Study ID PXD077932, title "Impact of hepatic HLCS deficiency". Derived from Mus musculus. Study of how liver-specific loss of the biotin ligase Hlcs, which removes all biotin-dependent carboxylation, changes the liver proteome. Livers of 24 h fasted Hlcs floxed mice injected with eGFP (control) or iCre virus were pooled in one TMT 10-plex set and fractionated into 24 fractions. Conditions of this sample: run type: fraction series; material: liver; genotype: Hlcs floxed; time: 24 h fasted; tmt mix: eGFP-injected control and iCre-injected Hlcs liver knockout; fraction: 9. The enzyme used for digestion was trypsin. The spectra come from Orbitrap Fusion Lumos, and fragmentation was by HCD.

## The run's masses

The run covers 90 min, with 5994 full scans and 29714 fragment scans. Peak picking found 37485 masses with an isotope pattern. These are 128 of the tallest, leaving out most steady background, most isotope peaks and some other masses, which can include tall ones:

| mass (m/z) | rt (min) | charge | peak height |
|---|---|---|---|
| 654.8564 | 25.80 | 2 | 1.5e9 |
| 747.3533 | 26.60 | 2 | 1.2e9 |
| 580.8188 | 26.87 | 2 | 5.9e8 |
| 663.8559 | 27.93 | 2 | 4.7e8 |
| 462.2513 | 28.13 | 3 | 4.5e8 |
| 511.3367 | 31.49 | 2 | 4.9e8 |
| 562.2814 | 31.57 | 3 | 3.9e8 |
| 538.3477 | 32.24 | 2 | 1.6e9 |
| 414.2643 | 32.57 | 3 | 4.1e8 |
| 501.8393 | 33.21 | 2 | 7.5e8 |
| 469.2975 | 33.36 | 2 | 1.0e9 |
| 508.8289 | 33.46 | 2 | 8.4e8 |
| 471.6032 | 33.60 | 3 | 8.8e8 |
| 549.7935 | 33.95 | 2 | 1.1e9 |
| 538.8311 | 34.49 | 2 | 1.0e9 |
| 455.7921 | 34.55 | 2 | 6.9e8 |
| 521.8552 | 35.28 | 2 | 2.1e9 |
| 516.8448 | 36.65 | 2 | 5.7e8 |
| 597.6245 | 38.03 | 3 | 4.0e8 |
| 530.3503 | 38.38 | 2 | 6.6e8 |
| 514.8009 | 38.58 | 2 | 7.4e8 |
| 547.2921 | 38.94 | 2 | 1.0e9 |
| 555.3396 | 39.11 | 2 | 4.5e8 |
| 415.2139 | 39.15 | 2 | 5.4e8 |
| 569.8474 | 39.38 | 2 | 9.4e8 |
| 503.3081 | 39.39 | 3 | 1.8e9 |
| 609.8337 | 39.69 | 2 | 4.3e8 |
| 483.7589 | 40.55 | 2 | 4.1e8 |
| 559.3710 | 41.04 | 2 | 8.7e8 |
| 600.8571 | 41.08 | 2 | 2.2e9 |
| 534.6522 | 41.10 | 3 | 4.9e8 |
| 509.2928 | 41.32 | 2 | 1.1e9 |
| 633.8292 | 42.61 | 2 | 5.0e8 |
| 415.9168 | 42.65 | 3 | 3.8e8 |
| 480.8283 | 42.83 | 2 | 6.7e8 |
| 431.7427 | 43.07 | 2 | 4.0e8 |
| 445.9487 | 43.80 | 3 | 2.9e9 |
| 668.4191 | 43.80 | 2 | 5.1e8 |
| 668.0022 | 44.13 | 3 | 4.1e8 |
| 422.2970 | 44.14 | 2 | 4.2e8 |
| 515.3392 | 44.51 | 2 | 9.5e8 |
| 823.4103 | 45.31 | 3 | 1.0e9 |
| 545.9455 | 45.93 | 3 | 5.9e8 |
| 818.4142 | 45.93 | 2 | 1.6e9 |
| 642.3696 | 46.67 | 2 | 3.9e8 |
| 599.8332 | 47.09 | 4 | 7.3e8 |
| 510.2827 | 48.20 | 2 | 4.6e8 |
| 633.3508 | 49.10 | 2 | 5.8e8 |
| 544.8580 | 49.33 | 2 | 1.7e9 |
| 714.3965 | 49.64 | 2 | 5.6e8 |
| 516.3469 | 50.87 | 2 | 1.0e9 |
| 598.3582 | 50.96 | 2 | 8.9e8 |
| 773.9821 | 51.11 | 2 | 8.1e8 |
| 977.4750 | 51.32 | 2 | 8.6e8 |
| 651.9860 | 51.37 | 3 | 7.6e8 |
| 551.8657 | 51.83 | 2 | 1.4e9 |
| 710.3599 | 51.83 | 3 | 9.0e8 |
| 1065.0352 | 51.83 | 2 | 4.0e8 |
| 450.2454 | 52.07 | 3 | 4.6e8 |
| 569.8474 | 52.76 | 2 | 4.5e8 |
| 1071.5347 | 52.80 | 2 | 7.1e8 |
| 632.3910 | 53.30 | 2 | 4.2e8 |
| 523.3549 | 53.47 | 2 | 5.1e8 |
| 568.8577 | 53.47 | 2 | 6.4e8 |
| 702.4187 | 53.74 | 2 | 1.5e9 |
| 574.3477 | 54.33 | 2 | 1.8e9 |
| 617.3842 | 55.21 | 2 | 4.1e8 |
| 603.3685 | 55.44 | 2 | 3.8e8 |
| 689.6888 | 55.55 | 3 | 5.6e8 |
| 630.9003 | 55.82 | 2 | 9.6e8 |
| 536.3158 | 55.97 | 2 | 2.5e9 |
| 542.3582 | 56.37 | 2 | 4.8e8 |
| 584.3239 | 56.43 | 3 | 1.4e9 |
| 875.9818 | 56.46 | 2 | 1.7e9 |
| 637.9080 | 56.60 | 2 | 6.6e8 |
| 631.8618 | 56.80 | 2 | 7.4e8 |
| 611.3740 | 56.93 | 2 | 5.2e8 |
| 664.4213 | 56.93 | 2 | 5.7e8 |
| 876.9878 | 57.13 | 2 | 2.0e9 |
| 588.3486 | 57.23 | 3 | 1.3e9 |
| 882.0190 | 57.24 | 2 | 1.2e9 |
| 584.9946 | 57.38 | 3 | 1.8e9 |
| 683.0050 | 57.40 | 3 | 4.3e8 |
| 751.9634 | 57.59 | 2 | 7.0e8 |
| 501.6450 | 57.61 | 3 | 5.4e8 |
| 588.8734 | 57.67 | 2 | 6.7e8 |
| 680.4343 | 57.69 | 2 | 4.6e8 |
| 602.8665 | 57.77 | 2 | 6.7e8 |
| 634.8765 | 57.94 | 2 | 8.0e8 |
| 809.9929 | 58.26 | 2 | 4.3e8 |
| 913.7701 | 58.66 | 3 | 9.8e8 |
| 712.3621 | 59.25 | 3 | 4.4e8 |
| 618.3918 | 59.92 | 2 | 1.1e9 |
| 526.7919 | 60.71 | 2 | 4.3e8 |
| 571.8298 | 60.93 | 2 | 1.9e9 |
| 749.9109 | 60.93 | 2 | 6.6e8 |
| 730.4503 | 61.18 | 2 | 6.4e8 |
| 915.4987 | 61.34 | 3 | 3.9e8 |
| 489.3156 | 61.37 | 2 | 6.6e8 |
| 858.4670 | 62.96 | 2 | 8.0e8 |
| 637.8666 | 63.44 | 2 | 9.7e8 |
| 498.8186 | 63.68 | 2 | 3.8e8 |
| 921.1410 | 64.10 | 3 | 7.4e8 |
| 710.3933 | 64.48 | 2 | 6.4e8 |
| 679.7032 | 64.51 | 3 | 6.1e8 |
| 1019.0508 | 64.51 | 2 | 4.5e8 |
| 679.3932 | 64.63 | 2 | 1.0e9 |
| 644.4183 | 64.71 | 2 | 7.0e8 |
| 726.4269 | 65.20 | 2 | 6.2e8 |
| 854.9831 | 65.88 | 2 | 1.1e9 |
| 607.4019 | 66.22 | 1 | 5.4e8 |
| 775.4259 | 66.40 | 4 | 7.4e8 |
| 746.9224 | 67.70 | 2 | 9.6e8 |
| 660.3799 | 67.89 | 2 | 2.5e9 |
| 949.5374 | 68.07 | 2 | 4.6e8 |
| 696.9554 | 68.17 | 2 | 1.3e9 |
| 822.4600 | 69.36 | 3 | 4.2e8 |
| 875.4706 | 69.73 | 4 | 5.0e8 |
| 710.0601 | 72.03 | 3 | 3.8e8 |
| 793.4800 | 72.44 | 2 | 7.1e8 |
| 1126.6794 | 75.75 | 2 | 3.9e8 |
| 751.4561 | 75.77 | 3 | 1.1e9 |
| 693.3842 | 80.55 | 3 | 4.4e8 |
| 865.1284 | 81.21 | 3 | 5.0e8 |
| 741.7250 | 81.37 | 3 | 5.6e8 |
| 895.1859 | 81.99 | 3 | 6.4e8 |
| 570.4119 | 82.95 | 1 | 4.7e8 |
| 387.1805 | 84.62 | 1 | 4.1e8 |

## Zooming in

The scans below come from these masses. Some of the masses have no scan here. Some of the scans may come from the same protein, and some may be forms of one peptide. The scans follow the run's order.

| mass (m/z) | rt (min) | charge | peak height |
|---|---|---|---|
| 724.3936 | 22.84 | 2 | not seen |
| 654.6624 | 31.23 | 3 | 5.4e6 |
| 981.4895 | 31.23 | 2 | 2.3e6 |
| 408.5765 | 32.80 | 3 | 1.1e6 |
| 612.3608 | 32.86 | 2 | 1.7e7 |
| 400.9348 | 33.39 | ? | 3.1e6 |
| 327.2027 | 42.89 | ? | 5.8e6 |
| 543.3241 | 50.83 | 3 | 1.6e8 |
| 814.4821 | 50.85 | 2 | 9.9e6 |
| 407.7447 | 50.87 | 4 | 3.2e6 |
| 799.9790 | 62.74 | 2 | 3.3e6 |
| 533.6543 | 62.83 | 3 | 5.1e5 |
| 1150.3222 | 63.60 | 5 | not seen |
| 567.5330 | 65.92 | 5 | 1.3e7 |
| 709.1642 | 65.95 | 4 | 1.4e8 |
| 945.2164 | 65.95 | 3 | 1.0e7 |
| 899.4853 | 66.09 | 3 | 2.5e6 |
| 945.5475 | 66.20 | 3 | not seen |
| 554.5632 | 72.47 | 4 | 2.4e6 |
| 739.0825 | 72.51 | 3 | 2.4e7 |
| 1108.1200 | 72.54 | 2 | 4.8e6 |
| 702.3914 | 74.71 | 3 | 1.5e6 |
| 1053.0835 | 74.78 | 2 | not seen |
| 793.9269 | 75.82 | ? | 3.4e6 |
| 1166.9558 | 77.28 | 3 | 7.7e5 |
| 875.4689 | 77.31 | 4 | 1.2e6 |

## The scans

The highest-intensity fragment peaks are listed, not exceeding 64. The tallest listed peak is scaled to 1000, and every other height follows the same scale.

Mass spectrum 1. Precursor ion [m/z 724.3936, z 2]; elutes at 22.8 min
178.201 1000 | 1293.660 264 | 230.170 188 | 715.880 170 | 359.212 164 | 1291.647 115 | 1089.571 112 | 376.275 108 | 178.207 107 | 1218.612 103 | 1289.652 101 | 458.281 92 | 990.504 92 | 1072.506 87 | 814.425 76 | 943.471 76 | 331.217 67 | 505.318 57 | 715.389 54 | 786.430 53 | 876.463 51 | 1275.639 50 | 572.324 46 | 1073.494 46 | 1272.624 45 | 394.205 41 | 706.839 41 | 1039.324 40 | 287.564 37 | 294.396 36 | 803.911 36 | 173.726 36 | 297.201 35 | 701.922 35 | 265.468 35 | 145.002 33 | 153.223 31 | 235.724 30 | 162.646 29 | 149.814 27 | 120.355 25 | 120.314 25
Peak labels: y1 376.275, y2 505.318, y5 876.463, y6 990.504, y7 1089.571, b1 359.212, b2 458.281, b3 572.324, b5 814.425, b6 943.471, b7 1072.506, a1 331.217, a5 786.430, precursor-H2O 2+ 715.389, precursor-NH3 2+ 715.880, intact tag 230.170
Shortlist:
- [TMT6plex]-EVNNQEEK[TMT6plex]: secure, 99%
Protein: BRCA1-A complex subunit RAP80 (Uimc1, Q5U5Q9)

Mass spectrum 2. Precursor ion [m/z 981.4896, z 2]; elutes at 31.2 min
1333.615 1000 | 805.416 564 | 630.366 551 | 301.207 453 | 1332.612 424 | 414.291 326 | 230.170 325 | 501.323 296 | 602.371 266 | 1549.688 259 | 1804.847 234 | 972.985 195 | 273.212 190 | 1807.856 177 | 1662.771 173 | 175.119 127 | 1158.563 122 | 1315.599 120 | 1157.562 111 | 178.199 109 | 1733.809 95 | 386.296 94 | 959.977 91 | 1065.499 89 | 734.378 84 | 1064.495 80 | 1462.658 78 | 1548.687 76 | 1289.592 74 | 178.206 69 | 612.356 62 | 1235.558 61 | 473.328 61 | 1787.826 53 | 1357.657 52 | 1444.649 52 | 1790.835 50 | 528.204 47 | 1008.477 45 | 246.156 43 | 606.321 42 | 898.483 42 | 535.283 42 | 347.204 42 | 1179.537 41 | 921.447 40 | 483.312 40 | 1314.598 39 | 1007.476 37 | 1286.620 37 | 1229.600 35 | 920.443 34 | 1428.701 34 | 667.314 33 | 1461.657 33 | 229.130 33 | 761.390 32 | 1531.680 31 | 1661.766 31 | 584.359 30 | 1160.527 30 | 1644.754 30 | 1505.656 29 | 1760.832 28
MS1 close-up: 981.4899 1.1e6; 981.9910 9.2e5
Peak labels: y1 175.119, y2 246.156, y3 347.204, y5 535.283, y6 606.321, y8 734.378, y9 805.416, y10 920.443, y11 1007.476, y12 1064.495, y14 1235.558, y15 1332.612, y16 1461.657, y17 1548.687, y18 1661.766, b1 301.207, b2 414.291, b3 501.323, b4 630.366, b7 898.483, b10 1157.562, y2-NH3 229.130, y13-H2O 1160.527, y15-H2O 1314.598, y15-NH3 1315.599, y18-NH3 1644.754, b3-H2O 483.312, b4-H2O 612.356, a1 273.212, a2 386.296, a3 473.328, a4 602.371, precursor-NH3 2+ 972.985, int. PGNGSD 528.204, intact tag 230.170, y10 M+1 921.447, y11 M+1 1008.477, y12 M+1 1065.499, b10 M+1 1158.563
Shortlist:
- [TMT6plex]-ALSEPGNGSDAGAASTTAR: secure, 99%
Protein: Short-chain specific acyl-CoA dehydrogenase, mitochondrial (Acads, Q07417)

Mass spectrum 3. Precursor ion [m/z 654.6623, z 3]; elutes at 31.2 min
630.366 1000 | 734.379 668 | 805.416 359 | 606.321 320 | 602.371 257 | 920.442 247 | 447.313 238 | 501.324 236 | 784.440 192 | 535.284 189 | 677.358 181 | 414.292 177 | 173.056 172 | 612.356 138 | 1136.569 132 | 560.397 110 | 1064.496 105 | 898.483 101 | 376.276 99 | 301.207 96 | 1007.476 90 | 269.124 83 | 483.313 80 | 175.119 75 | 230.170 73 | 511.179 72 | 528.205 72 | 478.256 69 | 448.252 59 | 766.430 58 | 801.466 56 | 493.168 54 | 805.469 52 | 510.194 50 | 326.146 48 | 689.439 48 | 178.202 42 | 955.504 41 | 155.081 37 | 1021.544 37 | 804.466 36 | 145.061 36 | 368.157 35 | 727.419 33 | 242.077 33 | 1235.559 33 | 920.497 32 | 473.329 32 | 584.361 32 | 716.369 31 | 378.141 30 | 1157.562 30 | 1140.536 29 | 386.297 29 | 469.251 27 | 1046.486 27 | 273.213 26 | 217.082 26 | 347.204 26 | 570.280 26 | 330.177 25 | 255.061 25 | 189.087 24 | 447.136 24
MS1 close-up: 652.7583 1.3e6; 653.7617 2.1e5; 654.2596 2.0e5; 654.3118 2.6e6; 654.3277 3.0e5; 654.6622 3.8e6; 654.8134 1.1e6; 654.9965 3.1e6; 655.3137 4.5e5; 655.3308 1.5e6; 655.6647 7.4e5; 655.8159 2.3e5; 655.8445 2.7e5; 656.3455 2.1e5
The same neutral mass as scan 2, at another charge and at about the same time. The peaks in common include scan 2's y5, y6, y8, y9, y10, y11, y12 and y14.
Peak labels: y1 175.119, y3 347.204, y4 448.252, y5 535.284, y6 606.321, y7 677.358, y8 734.379, y9 805.416, y10 920.442, y11 1007.476, y12 1064.496, y14 1235.559, b1 301.207, b2 414.292, b3 501.324, b4 630.366, b5 727.419, b6 784.440, b7 898.483, b8 955.504, b10 1157.562, y3-NH3 330.177, y8-H2O 716.369, y12-H2O 1046.486, b3-H2O 483.313, b4-H2O 612.356, b6-H2O 766.430, b10-NH3 1140.536, a1 273.213, a2 386.297, a3 473.329, a4 602.371, int. GS 145.061, int. PG 155.081, int. ST 189.087, int. SE 217.082, int. PGN 269.124, int. PGNG 326.146, int. PGNGSD 528.205, intact tag 230.170
Shortlist:
- [TMT6plex]-ALSEPGNGSDAGAASTTAR: secure, 99%
Protein: Short-chain specific acyl-CoA dehydrogenase, mitochondrial (Acads, Q07417)

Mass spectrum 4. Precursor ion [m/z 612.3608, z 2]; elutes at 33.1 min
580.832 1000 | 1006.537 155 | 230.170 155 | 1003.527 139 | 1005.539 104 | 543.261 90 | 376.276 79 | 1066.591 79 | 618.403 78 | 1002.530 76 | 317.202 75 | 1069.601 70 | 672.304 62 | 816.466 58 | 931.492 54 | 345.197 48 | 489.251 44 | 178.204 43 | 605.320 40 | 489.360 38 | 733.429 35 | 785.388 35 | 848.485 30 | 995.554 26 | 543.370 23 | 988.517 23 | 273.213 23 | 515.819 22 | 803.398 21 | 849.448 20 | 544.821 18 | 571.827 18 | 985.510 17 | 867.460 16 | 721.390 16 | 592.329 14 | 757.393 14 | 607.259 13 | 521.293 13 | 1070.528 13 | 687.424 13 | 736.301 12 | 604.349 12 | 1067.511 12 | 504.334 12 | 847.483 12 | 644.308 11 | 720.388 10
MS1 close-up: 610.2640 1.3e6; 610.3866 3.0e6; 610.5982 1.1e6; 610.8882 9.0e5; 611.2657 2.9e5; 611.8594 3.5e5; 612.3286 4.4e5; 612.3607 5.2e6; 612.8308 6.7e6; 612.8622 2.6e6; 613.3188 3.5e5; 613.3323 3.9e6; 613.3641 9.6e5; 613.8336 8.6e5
Peak labels: y1 376.276, y2 504.334, y6 847.483, b3 521.293, b4 592.329, b5 720.388, intact tag 230.170
Shortlist:
- [TMT6plex]-FGSAQQK[TMT6plex]: probable, 90%
Protein: Short-chain specific acyl-CoA dehydrogenase, mitochondrial (Acads, Q07417)

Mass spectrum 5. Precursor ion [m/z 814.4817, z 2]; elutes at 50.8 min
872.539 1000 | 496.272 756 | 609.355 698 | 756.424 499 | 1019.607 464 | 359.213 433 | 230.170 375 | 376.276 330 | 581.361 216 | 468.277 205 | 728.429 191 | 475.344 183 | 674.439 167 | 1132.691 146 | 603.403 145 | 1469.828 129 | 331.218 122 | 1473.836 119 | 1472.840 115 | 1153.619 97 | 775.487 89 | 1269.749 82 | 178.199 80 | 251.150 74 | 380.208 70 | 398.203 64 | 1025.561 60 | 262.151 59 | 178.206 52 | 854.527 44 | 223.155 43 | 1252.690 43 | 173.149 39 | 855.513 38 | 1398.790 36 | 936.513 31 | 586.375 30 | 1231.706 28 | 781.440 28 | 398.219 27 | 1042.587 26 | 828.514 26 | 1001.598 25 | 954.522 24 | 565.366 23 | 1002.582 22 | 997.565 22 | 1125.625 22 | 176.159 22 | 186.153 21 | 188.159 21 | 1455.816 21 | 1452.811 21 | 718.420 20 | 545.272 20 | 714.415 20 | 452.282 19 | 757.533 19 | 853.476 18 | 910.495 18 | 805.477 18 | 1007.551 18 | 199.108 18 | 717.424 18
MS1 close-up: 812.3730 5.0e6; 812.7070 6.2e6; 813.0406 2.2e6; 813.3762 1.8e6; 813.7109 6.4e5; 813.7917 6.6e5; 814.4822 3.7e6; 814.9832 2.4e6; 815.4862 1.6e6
Peak labels: y1 376.276, y2 475.344, y3 603.403, y4 674.439, y5 775.487, y6 872.539, y7 1019.607, y8 1132.691, y9 1269.749, b1 359.213, b2 496.272, b3 609.355, b4 756.424, b5 853.476, b6 954.522, b7 1025.561, b8 1153.619, b9 1252.690, y3-NH3 586.375, y6-H2O 854.527, y6-NH3 855.513, y7-H2O 1001.598, y7-NH3 1002.582, b6-H2O 936.513, b7-H2O 1007.551, a1 331.218, a2 468.277, a3 581.361, a4 728.429, a7 997.565, a8 1125.625, precursor-H2O 2+ 805.477, int. PT 199.108, int. HL-CO 223.155, int. HL 251.150, int. PTAQ 398.203, int. HLF 398.219, intact tag 230.170
Shortlist:
- [TMT6plex]-EHLFPTAQVK[TMT6plex]: secure, 99%
Protein: Short-chain specific acyl-CoA dehydrogenase, mitochondrial (Acads, Q07417)

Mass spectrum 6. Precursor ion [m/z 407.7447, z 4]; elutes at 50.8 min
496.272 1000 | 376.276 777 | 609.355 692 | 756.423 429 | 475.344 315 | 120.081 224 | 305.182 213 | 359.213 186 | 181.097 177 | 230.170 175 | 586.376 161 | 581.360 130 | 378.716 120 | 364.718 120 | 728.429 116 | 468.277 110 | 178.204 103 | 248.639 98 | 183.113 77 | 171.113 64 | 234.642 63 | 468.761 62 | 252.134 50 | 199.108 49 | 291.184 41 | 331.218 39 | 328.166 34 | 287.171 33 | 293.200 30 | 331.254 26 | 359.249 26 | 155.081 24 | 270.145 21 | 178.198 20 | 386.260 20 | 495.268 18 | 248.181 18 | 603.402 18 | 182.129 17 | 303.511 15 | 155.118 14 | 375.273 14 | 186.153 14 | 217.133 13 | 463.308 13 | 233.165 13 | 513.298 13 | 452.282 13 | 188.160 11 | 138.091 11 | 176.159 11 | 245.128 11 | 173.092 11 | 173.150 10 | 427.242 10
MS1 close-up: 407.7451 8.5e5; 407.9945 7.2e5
The same neutral mass as scan 5, at another charge and at about the same time. Shared peaks include scan 5's b1, b2, b3, b4, y1, y2 and y3.
Peak labels: y1 376.276, y2 475.344, y3 603.402, b1 359.213, b2 496.272, b2 2+ 248.639, b3 609.355, b3 2+ 305.182, b4 756.423, b4 2+ 378.716, b5 2+ 427.242, y1-NH3 359.249, y3-NH3 586.376, b6-H2O 2+ 468.761, a1 331.218, a2 468.277, a3 581.360, a4 728.429, int. TA-H2O 155.081, int. PT-CO 171.113, int. TA 173.092, int. PT-H2O 181.097, int. PT 199.108, int. FP-CO 217.133, int. FP 245.128, int. PTA-H2O 252.134, int. PTA 270.145, int. HLFP 495.268, immonium F 120.081, intact tag 230.170
Shortlist:
- [TMT6plex]-EHLFPTAQVK[TMT6plex]: secure, 99%
Protein: Short-chain specific acyl-CoA dehydrogenase, mitochondrial (Acads, Q07417)

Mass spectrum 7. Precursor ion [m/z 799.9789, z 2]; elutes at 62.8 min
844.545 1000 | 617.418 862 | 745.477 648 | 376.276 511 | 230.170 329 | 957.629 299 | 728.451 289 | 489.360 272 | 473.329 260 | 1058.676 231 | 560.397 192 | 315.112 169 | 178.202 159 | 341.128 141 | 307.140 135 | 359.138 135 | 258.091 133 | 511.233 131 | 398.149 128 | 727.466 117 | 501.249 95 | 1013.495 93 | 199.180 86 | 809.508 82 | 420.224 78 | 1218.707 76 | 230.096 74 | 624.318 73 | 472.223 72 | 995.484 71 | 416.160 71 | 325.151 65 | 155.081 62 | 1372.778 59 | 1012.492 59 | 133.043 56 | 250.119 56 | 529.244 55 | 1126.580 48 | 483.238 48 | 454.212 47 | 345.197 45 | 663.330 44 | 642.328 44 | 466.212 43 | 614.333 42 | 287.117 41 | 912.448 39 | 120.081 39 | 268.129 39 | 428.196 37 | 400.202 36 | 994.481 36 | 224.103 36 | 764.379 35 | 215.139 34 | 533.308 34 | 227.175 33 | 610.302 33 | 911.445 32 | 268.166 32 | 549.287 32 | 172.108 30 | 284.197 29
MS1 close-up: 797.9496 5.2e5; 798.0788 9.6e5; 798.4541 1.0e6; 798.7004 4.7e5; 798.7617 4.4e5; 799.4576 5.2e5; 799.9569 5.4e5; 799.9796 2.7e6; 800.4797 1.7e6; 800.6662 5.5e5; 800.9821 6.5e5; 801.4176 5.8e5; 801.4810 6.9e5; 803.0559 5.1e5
Peak labels: y1 376.276, y2 489.360, y3 560.397, y4 617.418, y5 745.477, y6 844.545, y7 957.629, y8 1058.676, y9 1218.707, y11 1372.778, b2 227.175, b3 284.197, b6 642.328, y5-NH3 728.451, b6-H2O 624.318, a2 199.180, a6 614.333, int. GP 155.081, int. TI 215.139, int. PC[Carbamidomethyl]-CO 230.096, int. PC[Carbamidomethyl] 258.091, int. LGP 268.166, int. GPC[Carbamidomethyl] 315.112, int. PC[Carbamidomethyl]T-H2O 341.128, int. PC[Carbamidomethyl]T 359.138, int. GPC[Carbamidomethyl]T 416.160, int. LGPC[Carbamidomethyl] 428.196, int. PC[Carbamidomethyl]TI 472.223, immonium C(cam) 133.043, intact tag 230.170
Shortlist:
- ILGPC[Carbamidomethyl]TIVQGALK[TMT6plex]: secure, 99%
Protein: Tyrosine aminotransferase (Tat, Q8QZR1)

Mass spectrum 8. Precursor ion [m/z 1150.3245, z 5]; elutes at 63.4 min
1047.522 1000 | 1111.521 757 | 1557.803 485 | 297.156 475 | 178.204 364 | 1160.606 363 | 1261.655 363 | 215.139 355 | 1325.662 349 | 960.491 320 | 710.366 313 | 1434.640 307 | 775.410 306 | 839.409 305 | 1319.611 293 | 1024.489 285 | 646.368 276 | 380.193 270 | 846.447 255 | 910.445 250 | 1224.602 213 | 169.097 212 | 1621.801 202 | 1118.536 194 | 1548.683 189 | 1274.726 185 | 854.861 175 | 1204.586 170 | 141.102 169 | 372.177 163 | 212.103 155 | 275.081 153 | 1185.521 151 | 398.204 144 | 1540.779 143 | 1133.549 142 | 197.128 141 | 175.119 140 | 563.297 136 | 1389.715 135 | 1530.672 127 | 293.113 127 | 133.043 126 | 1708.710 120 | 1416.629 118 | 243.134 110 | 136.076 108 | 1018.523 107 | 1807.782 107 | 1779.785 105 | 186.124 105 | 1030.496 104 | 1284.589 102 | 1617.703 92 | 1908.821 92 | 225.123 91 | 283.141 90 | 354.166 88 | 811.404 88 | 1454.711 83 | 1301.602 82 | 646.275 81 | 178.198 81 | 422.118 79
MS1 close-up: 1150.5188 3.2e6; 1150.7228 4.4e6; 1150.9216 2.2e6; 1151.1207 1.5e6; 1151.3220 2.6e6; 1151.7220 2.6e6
Peak labels: no assignments
Shortlist: unassigned

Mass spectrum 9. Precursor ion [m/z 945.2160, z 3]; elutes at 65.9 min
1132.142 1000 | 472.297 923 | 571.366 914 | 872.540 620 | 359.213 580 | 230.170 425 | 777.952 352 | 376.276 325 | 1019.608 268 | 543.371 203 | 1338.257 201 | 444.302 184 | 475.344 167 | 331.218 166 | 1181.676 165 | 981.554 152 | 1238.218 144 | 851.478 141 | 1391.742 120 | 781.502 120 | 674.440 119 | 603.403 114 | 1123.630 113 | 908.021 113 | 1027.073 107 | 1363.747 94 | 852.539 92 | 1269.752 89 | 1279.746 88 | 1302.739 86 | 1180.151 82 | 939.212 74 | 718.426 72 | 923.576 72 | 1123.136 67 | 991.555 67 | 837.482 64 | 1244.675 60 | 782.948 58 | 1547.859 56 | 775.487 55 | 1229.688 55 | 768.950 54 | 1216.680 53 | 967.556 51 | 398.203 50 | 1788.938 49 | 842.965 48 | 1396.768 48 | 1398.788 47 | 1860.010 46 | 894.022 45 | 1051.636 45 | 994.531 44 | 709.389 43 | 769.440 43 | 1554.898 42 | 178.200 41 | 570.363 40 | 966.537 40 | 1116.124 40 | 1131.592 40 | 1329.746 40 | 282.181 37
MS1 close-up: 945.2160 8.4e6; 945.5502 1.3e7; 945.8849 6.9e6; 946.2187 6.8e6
Against scan 6, the neutral mass is about 1205.68 Da heavier. Shared peaks include scan 6's b1, y1, y2 and y3. Shifted by that mass, divided by the ion's charge: scan 6's b2 2+ to 851.478 (b13 2+ here), b3 2+ to 908.021 (b14 2+ here), b4 2+ to 981.554 (b15 2+ here).
Peak labels: y1 376.276, y2 475.344, y3 603.403, y4 674.440, y5 775.487, y6 872.540, y7 1019.608, y9 1269.752, y10 1398.788, y11 1554.898, y11 2+ 777.952, y15 2+ 991.555, y16 2+ 1027.073, y18 2+ 1132.142, y19 2+ 1181.676, y20 2+ 1238.218, b1 359.213, b2 472.297, b3 571.366, b5 781.502, b6 852.539, b7 923.576, b8 1051.636, b10 1279.746, b11 2+ 718.426, b12 2+ 782.948, b13 2+ 851.478, b14 2+ 908.021, b15 2+ 981.554, b18 2+ 1116.124, b19 2+ 1180.151, b20 2+ 1229.688, y11-H2O 2+ 768.950, y11-NH3 2+ 769.440, y18-H2O 2+ 1123.136, y18-NH3 2+ 1123.630, b12-NH3 1547.859, b13-NH3 2+ 842.965, a1 331.218, a2 444.302, a3 543.371, precursor-H2O 3+ 939.212, int. PIA 282.181, int. PTAQ 398.203, intact tag 230.170
Shortlist:
- [TMT6plex]-ELVPIAAQLDREHLFPTAQVK[TMT6plex]: secure, 99%
Protein: Short-chain specific acyl-CoA dehydrogenase, mitochondrial (Acads, Q07417)

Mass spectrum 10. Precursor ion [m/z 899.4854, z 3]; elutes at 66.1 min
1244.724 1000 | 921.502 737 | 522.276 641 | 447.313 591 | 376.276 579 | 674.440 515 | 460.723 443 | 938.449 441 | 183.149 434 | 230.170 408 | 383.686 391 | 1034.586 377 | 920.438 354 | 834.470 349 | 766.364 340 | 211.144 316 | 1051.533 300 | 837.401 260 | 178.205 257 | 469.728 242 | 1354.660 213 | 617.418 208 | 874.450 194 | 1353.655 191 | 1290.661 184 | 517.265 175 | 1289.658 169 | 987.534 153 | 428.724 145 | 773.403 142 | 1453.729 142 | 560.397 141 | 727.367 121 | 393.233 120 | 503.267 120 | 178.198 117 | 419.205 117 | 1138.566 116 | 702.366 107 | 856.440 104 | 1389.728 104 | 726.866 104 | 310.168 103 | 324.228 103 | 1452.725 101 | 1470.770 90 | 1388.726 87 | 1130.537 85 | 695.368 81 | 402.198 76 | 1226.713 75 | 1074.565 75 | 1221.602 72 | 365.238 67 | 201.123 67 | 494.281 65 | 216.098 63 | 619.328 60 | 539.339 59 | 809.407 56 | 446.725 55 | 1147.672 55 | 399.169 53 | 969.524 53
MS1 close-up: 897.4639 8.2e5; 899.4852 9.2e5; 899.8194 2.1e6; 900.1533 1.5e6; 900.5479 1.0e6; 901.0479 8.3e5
Peak labels: y1 376.276, y2 447.313, y3 560.397, y4 617.418, y5 674.440, y6 834.470, y7 921.502, y8 1034.586, y9 1147.672, y10 1244.724, b1 393.233, b2 522.276, b3 619.328, b4 766.364, b5 837.401, b6 938.449, b7 1051.533, b8 1138.566, b10 1353.655, b11 1452.725, y10-H2O 1226.713, b4-CH4SO 702.366, b5-CH4SO 773.403, b6-CH4SO 874.450, b6-H2O 920.438, b7-CH4SO 987.534, b8-CH4SO 1074.565, b9-H2O 1221.602, b10-CH4SO 1289.658, b11-CH4SO 1388.726, a1 365.238, a2 494.281, a5 809.407, int. PI-CO 183.149, int. LS 201.123, int. PI 211.144, int. TN 216.098, int. PIL 324.228, int. STNV 402.198, intact tag 230.170, b10-CH4SO M+1 1290.661, b10 M+1 1354.660, b11-CH4SO M+1 1389.728, b11 M+1 1453.729
Shortlist:
- [TMT6plex]-YEPM[Oxidation]ATLSTNVPILSC[Carbamidomethyl]GGLAK[TMT6plex]: secure, 99%
Protein: Tyrosine aminotransferase (Tat, Q8QZR1)

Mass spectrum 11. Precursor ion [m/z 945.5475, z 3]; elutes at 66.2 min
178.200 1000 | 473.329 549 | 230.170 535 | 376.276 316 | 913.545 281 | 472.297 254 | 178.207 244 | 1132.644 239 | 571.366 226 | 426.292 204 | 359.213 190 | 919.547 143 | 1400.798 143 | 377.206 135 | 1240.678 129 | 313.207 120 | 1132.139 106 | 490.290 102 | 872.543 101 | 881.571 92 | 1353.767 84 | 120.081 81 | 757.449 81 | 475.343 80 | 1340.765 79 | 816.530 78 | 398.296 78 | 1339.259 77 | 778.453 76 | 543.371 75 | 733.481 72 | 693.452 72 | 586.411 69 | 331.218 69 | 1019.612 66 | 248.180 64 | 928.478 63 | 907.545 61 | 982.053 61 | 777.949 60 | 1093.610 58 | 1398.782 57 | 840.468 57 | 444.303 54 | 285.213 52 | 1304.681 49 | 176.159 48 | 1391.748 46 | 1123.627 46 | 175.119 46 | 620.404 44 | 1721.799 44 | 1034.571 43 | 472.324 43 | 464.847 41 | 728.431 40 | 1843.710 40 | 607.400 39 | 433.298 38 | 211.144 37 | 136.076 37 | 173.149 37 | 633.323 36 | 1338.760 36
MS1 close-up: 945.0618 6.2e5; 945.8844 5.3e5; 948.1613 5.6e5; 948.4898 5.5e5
Peak labels: y1 376.276, y2 475.343, y6 872.543, y7 1019.612, y10 1398.782, y11 2+ 777.949, y18 2+ 1132.644, b1 359.213, b2 472.297, b3 571.366, b15 2+ 982.053, y18-H2O 2+ 1123.627, a1 331.218, a2 444.303, a3 543.371, immonium F 120.081, intact tag 230.170, y11 2+ M+1 778.453
Shortlist:
- [TMT6plex]-ELVPIAAQ[Deamidated]LDREHLFPTAQVK[TMT6plex]: outside chance, 20%
- [TMT6plex]-ELVPIAAQLDREHLFPTAQVK[TMT6plex] selected as M+1: outside chance, 15%
Protein: Short-chain specific acyl-CoA dehydrogenase, mitochondrial (Acads, Q07417), if the peptide is right

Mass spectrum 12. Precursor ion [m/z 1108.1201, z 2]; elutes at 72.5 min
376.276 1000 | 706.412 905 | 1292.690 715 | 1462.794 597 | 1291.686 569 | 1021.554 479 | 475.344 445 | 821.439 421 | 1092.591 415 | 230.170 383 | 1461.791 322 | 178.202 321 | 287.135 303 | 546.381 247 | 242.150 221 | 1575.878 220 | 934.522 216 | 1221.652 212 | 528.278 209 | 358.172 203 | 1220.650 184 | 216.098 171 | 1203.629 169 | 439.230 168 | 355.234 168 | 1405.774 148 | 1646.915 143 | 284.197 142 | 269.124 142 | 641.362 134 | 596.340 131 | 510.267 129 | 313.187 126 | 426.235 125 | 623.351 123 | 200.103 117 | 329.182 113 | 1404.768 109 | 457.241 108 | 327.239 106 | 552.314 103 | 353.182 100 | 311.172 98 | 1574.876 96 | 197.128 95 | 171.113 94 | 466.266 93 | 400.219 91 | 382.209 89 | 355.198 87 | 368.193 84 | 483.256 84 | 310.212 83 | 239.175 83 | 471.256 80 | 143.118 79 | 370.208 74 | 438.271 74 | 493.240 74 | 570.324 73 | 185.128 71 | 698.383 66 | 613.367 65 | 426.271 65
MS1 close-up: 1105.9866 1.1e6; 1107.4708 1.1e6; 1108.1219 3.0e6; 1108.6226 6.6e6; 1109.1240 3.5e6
Peak labels: y1 376.276, y2 475.344, y3 546.381, y4 706.412, y5 821.439, y6 934.522, y7 1021.554, y8 1092.591, y9 1220.650, y10 1291.686, y11 1404.768, y12 1461.791, y13 1574.876, b2 171.113, b3 284.197, b4 355.234, b6 570.324, b7 641.362, y9-NH3 1203.629, b6-H2O 552.314, b7-H2O 623.351, a2 143.118, a4 327.239, a7 613.367, int. IA 185.128, int. QA 200.103, int. SQ 216.098, int. GIA 242.150, int. ASQ-H2O 269.124, int. ASQ 287.135, int. QAL 313.187, int. GIAS 329.182, int. ASQA 358.172, int. QALG 370.208, int. IASQ 400.219, intact tag 230.170, y9 M+1 1221.652, y10 M+1 1292.690, y11 M+1 1405.774
Shortlist:
- IGIASQALGIAQASLDC[Carbamidomethyl]AVK[TMT6plex]: secure, 99%
Protein: Short-chain specific acyl-CoA dehydrogenase, mitochondrial (Acads, Q07417)

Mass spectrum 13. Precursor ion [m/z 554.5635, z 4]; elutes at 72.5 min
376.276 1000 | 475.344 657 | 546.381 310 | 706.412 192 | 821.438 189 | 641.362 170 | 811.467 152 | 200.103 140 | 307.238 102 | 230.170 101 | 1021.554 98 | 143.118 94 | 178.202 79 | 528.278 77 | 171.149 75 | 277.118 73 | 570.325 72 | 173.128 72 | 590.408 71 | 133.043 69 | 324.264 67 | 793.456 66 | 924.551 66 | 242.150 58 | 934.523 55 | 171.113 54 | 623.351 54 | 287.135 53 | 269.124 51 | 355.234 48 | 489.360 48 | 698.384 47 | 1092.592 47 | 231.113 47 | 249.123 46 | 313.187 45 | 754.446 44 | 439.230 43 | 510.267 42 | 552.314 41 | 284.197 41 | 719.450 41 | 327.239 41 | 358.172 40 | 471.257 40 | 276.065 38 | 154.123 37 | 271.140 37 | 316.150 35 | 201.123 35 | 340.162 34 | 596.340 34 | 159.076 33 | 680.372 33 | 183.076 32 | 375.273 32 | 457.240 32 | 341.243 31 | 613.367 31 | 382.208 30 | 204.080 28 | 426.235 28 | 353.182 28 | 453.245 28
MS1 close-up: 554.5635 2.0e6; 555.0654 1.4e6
Same neutral mass as scan 12, in a different charge state and at about the same time. Recurring here: scan 12's y1, y2, y3, y4, y5, y6, y7 and y8.
Peak labels: y1 376.276, y2 475.344, y3 546.381, y4 706.412, y5 821.438, y6 934.523, y7 1021.554, y8 1092.592, b2 171.113, b3 284.197, b4 355.234, b6 570.325, b7 641.362, b8 754.446, b9 811.467, b10 924.551, b6-H2O 552.314, b7-H2O 623.351, b9-H2O 793.456, a2 143.118, a4 327.239, a7 613.367, int. AS 159.076, int. SL-CO 173.128, int. QA 200.103, int. SL 201.123, int. GIA 242.150, int. ASQ-H2O 269.124, int. AQA 271.140, int. DC[Carbamidomethyl] 276.065, int. ASQ 287.135, int. QAL 313.187, int. SLD 316.150, int. ASQA 358.172, immonium C(cam) 133.043, intact tag 230.170
Shortlist:
- IGIASQALGIAQASLDC[Carbamidomethyl]AVK[TMT6plex]: secure, 99%
Protein: Short-chain specific acyl-CoA dehydrogenase, mitochondrial (Acads, Q07417)

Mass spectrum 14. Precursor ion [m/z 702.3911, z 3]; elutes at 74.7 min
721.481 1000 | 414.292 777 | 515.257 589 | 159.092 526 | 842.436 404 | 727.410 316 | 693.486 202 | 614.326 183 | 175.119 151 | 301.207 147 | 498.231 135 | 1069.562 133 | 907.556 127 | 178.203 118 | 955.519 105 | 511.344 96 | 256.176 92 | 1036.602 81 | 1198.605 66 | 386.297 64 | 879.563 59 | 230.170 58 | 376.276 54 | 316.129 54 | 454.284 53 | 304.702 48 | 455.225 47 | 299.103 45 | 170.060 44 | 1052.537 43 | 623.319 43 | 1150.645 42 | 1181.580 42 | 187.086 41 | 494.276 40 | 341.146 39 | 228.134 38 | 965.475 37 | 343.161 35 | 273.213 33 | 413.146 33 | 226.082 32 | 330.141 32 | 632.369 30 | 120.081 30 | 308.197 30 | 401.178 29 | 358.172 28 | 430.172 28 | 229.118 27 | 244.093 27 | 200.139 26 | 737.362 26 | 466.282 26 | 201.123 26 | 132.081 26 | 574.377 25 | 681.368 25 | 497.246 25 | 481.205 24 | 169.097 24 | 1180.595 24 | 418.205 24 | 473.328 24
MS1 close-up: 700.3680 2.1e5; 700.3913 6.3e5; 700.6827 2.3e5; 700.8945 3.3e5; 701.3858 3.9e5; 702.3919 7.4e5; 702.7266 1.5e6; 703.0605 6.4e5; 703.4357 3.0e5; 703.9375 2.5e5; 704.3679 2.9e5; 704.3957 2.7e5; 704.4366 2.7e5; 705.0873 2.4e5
Peak labels: y1 175.119, y4 418.205, y5 515.257, y6 614.326, y7 727.410, y8 842.436, y9 955.519, y10 1069.562, y11 1198.605, b1 301.207, b2 414.292, b3 511.344, b5 721.481, b6 907.556, b7 1036.602, b8 1150.645, y3-NH3 330.141, y4-NH3 401.178, y5-H2O 497.246, y5-NH3 498.231, y10-NH3 1052.537, y11-H2O 1180.595, y11-NH3 1181.580, a1 273.213, a2 386.297, a5 693.486, a6 879.563, int. PA 169.097, int. NL-CO 200.139, int. LD-CO 201.123, int. EN-H2O 226.082, int. NL 228.134, int. LD 229.118, int. EN 244.093, int. LPP 308.197, int. WE 316.129, int. PAGD 341.146, int. NLD 343.161, int. WEN 430.172, int. PPLW 494.276, int. PPLWE 623.319, int. PPLWEN 737.362, immonium W 159.092, intact tag 230.170
Shortlist:
- [TMT6plex]-ALPPLWENLDLVPAGDR: secure, 99%
Protein: Carbonic anhydrase 5B, mitochondrial (Ca5b, Q9QZA0)

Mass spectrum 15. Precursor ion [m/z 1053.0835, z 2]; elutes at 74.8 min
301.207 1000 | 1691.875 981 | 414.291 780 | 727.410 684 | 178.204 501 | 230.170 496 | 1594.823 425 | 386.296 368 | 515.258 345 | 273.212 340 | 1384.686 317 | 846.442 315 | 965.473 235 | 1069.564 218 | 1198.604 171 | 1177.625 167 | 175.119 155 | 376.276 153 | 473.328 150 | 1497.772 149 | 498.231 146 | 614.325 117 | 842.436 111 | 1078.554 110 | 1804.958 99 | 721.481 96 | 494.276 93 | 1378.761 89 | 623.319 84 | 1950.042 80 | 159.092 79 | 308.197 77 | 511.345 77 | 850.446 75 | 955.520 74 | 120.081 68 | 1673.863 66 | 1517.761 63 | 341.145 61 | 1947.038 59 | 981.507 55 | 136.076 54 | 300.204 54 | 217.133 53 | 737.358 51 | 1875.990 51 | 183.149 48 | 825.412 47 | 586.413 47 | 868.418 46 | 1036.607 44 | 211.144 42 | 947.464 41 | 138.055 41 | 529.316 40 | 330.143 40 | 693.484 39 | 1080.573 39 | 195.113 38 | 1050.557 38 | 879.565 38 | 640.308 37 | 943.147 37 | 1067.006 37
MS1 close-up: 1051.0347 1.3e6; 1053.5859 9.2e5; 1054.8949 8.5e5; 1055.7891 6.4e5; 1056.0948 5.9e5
The same neutral mass as scan 14, in a different charge state and at about the same time. Recurring here: that scan's y1, y5, y6, y7, y8, y9, y10 and y11.
Peak labels: y1 175.119, y5 515.258, y6 614.325, y7 727.410, y8 842.436, y9 955.520, y10 1069.564, y11 1198.604, y12 1384.686, y13 1497.772, y14 1594.823, y15 1691.875, y15 2+ 846.442, y16 1804.958, b1 301.207, b2 414.291, b3 511.345, b5 721.481, b7 1036.607, b10 1378.761, y3-NH3 330.143, y5-NH3 498.231, y8-NH3 825.412, y15-H2O 1673.863, a1 273.212, a2 386.296, a5 693.484, int. LP-CO 183.149, int. PP 195.113, int. LP 211.144, int. LPP 308.197, int. PAGD 341.145, int. PPLW 494.276, int. PPLWE 623.319, int. PLWEN 640.308, int. PPLWEN 737.358, immonium W 159.092, intact tag 230.170
Shortlist:
- [TMT6plex]-ALPPLWENLDLVPAGDR: secure, 99%
Protein: Carbonic anhydrase 5B, mitochondrial (Ca5b, Q9QZA0)

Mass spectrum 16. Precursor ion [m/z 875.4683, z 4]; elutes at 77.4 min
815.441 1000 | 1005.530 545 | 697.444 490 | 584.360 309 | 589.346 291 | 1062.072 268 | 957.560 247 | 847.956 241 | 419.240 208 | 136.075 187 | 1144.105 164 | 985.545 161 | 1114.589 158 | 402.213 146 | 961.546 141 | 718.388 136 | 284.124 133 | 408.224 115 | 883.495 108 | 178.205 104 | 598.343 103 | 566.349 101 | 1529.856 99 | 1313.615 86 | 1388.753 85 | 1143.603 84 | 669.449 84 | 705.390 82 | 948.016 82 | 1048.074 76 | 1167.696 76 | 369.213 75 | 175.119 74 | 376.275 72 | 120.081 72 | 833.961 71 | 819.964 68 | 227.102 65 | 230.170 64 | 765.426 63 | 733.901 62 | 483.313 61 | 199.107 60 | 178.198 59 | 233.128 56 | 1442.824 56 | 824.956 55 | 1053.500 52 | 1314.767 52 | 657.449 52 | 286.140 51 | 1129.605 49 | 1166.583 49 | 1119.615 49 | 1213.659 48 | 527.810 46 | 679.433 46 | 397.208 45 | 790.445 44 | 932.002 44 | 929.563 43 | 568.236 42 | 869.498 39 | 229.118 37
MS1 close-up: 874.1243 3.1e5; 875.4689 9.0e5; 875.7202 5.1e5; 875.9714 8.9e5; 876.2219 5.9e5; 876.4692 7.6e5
Peak labels: y1 175.119, y3 419.240, y5 589.346, y6 718.388, y7 815.441, y7 2+ 408.224, y9 985.545, y10 1114.589, y11 1213.659, y20 2+ 1166.583, b3 483.313, b4 584.360, b5 697.444, b7 957.560, b9 1167.696, b10 1314.767, b11 1442.824, b12 1529.856, b13 2+ 833.961, b14 2+ 883.495, b15 2+ 948.016, b16 2+ 1005.530, b17 2+ 1062.072, b18 2+ 1143.603, y3-NH3 402.213, b4-H2O 566.349, b5-H2O 679.433, b13-H2O 2+ 824.956, a5 669.449, a7 929.563, int. PE-CO 199.107, int. PE 227.102, int. VE 229.118, int. PEG 284.124, int. VEG 286.140, int. EGLP 397.208, immonium F 120.081, immonium Y 136.075, intact tag 230.170, b18 2+ M+1 1144.105
Shortlist:
- [TMT6plex]-GPVTIPYPLFQSHVEDLYVEGLPEGIPFR: secure, 99%
Protein: General transcription factor II-I (Gtf2i, Q9ESZ8)

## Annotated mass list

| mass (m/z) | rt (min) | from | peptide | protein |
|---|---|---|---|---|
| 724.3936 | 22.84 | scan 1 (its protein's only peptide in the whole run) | [TMT6plex]-EVNNQEEK[TMT6plex] | Uimc1 (rests on one peptide) |
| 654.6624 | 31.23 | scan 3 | [TMT6plex]-ALSEPGNGSDAGAASTTAR | Acads |
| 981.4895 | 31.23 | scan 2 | [TMT6plex]-ALSEPGNGSDAGAASTTAR | Acads |
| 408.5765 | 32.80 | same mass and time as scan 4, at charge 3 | [TMT6plex]-FGSAQQK[TMT6plex] | Acads |
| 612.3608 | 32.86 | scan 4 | [TMT6plex]-FGSAQQK[TMT6plex] | Acads |
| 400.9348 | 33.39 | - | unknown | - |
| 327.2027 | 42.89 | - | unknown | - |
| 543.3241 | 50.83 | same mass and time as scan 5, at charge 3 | [TMT6plex]-EHLFPTAQVK[TMT6plex] | Acads |
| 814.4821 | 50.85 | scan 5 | [TMT6plex]-EHLFPTAQVK[TMT6plex] | Acads |
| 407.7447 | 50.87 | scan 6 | [TMT6plex]-EHLFPTAQVK[TMT6plex] | Acads |
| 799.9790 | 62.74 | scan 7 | ILGPC[Carbamidomethyl]TIVQGALK[TMT6plex] | Tat |
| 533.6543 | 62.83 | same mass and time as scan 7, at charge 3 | ILGPC[Carbamidomethyl]TIVQGALK[TMT6plex] | Tat |
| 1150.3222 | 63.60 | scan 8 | unknown | - |
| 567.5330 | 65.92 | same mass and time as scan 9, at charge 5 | [TMT6plex]-ELVPIAAQLDREHLFPTAQVK[TMT6plex] | Acads |
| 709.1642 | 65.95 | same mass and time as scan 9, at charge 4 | [TMT6plex]-ELVPIAAQLDREHLFPTAQVK[TMT6plex] | Acads |
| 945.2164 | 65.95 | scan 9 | [TMT6plex]-ELVPIAAQLDREHLFPTAQVK[TMT6plex] | Acads |
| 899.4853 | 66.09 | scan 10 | [TMT6plex]-YEPM[Oxidation]ATLSTNVPILSC[Carbamidomethyl]GGLAK[TMT6plex] | Tat |
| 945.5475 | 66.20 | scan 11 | [TMT6plex]-ELVPIAAQ[Deamidated]LDREHLFPTAQVK[TMT6plex] (only a guess) | Acads, if the peptide is right |
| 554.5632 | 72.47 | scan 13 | IGIASQALGIAQASLDC[Carbamidomethyl]AVK[TMT6plex] | Acads |
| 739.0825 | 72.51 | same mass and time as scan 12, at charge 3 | IGIASQALGIAQASLDC[Carbamidomethyl]AVK[TMT6plex] | Acads |
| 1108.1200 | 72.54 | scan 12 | IGIASQALGIAQASLDC[Carbamidomethyl]AVK[TMT6plex] | Acads |
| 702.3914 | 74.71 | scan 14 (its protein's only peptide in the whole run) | [TMT6plex]-ALPPLWENLDLVPAGDR | Ca5b (rests on one peptide) |
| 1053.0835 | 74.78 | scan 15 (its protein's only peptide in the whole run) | [TMT6plex]-ALPPLWENLDLVPAGDR | Ca5b (rests on one peptide) |
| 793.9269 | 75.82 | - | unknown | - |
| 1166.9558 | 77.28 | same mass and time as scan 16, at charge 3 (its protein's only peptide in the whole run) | [TMT6plex]-GPVTIPYPLFQSHVEDLYVEGLPEGIPFR | Gtf2i (rests on one peptide) |
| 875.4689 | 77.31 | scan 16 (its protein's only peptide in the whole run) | [TMT6plex]-GPVTIPYPLFQSHVEDLYVEGLPEGIPFR | Gtf2i (rests on one peptide) |

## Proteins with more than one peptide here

- Scans 2, 3, 4, 5, 6, 9, 12 and 13: 5 peptides of Short-chain specific acyl-CoA dehydrogenase, mitochondrial (Acads, Q07417). These scans cover residues 52-72, 130-136, 153-171 and 273-292 of its 412 residues. Scan 11 may belong here too.
- Scans 7 and 10: 2 peptides of Tyrosine aminotransferase (Tat, Q8QZR1). These scans cover residues 260-280 and 316-328 of its 454 residues.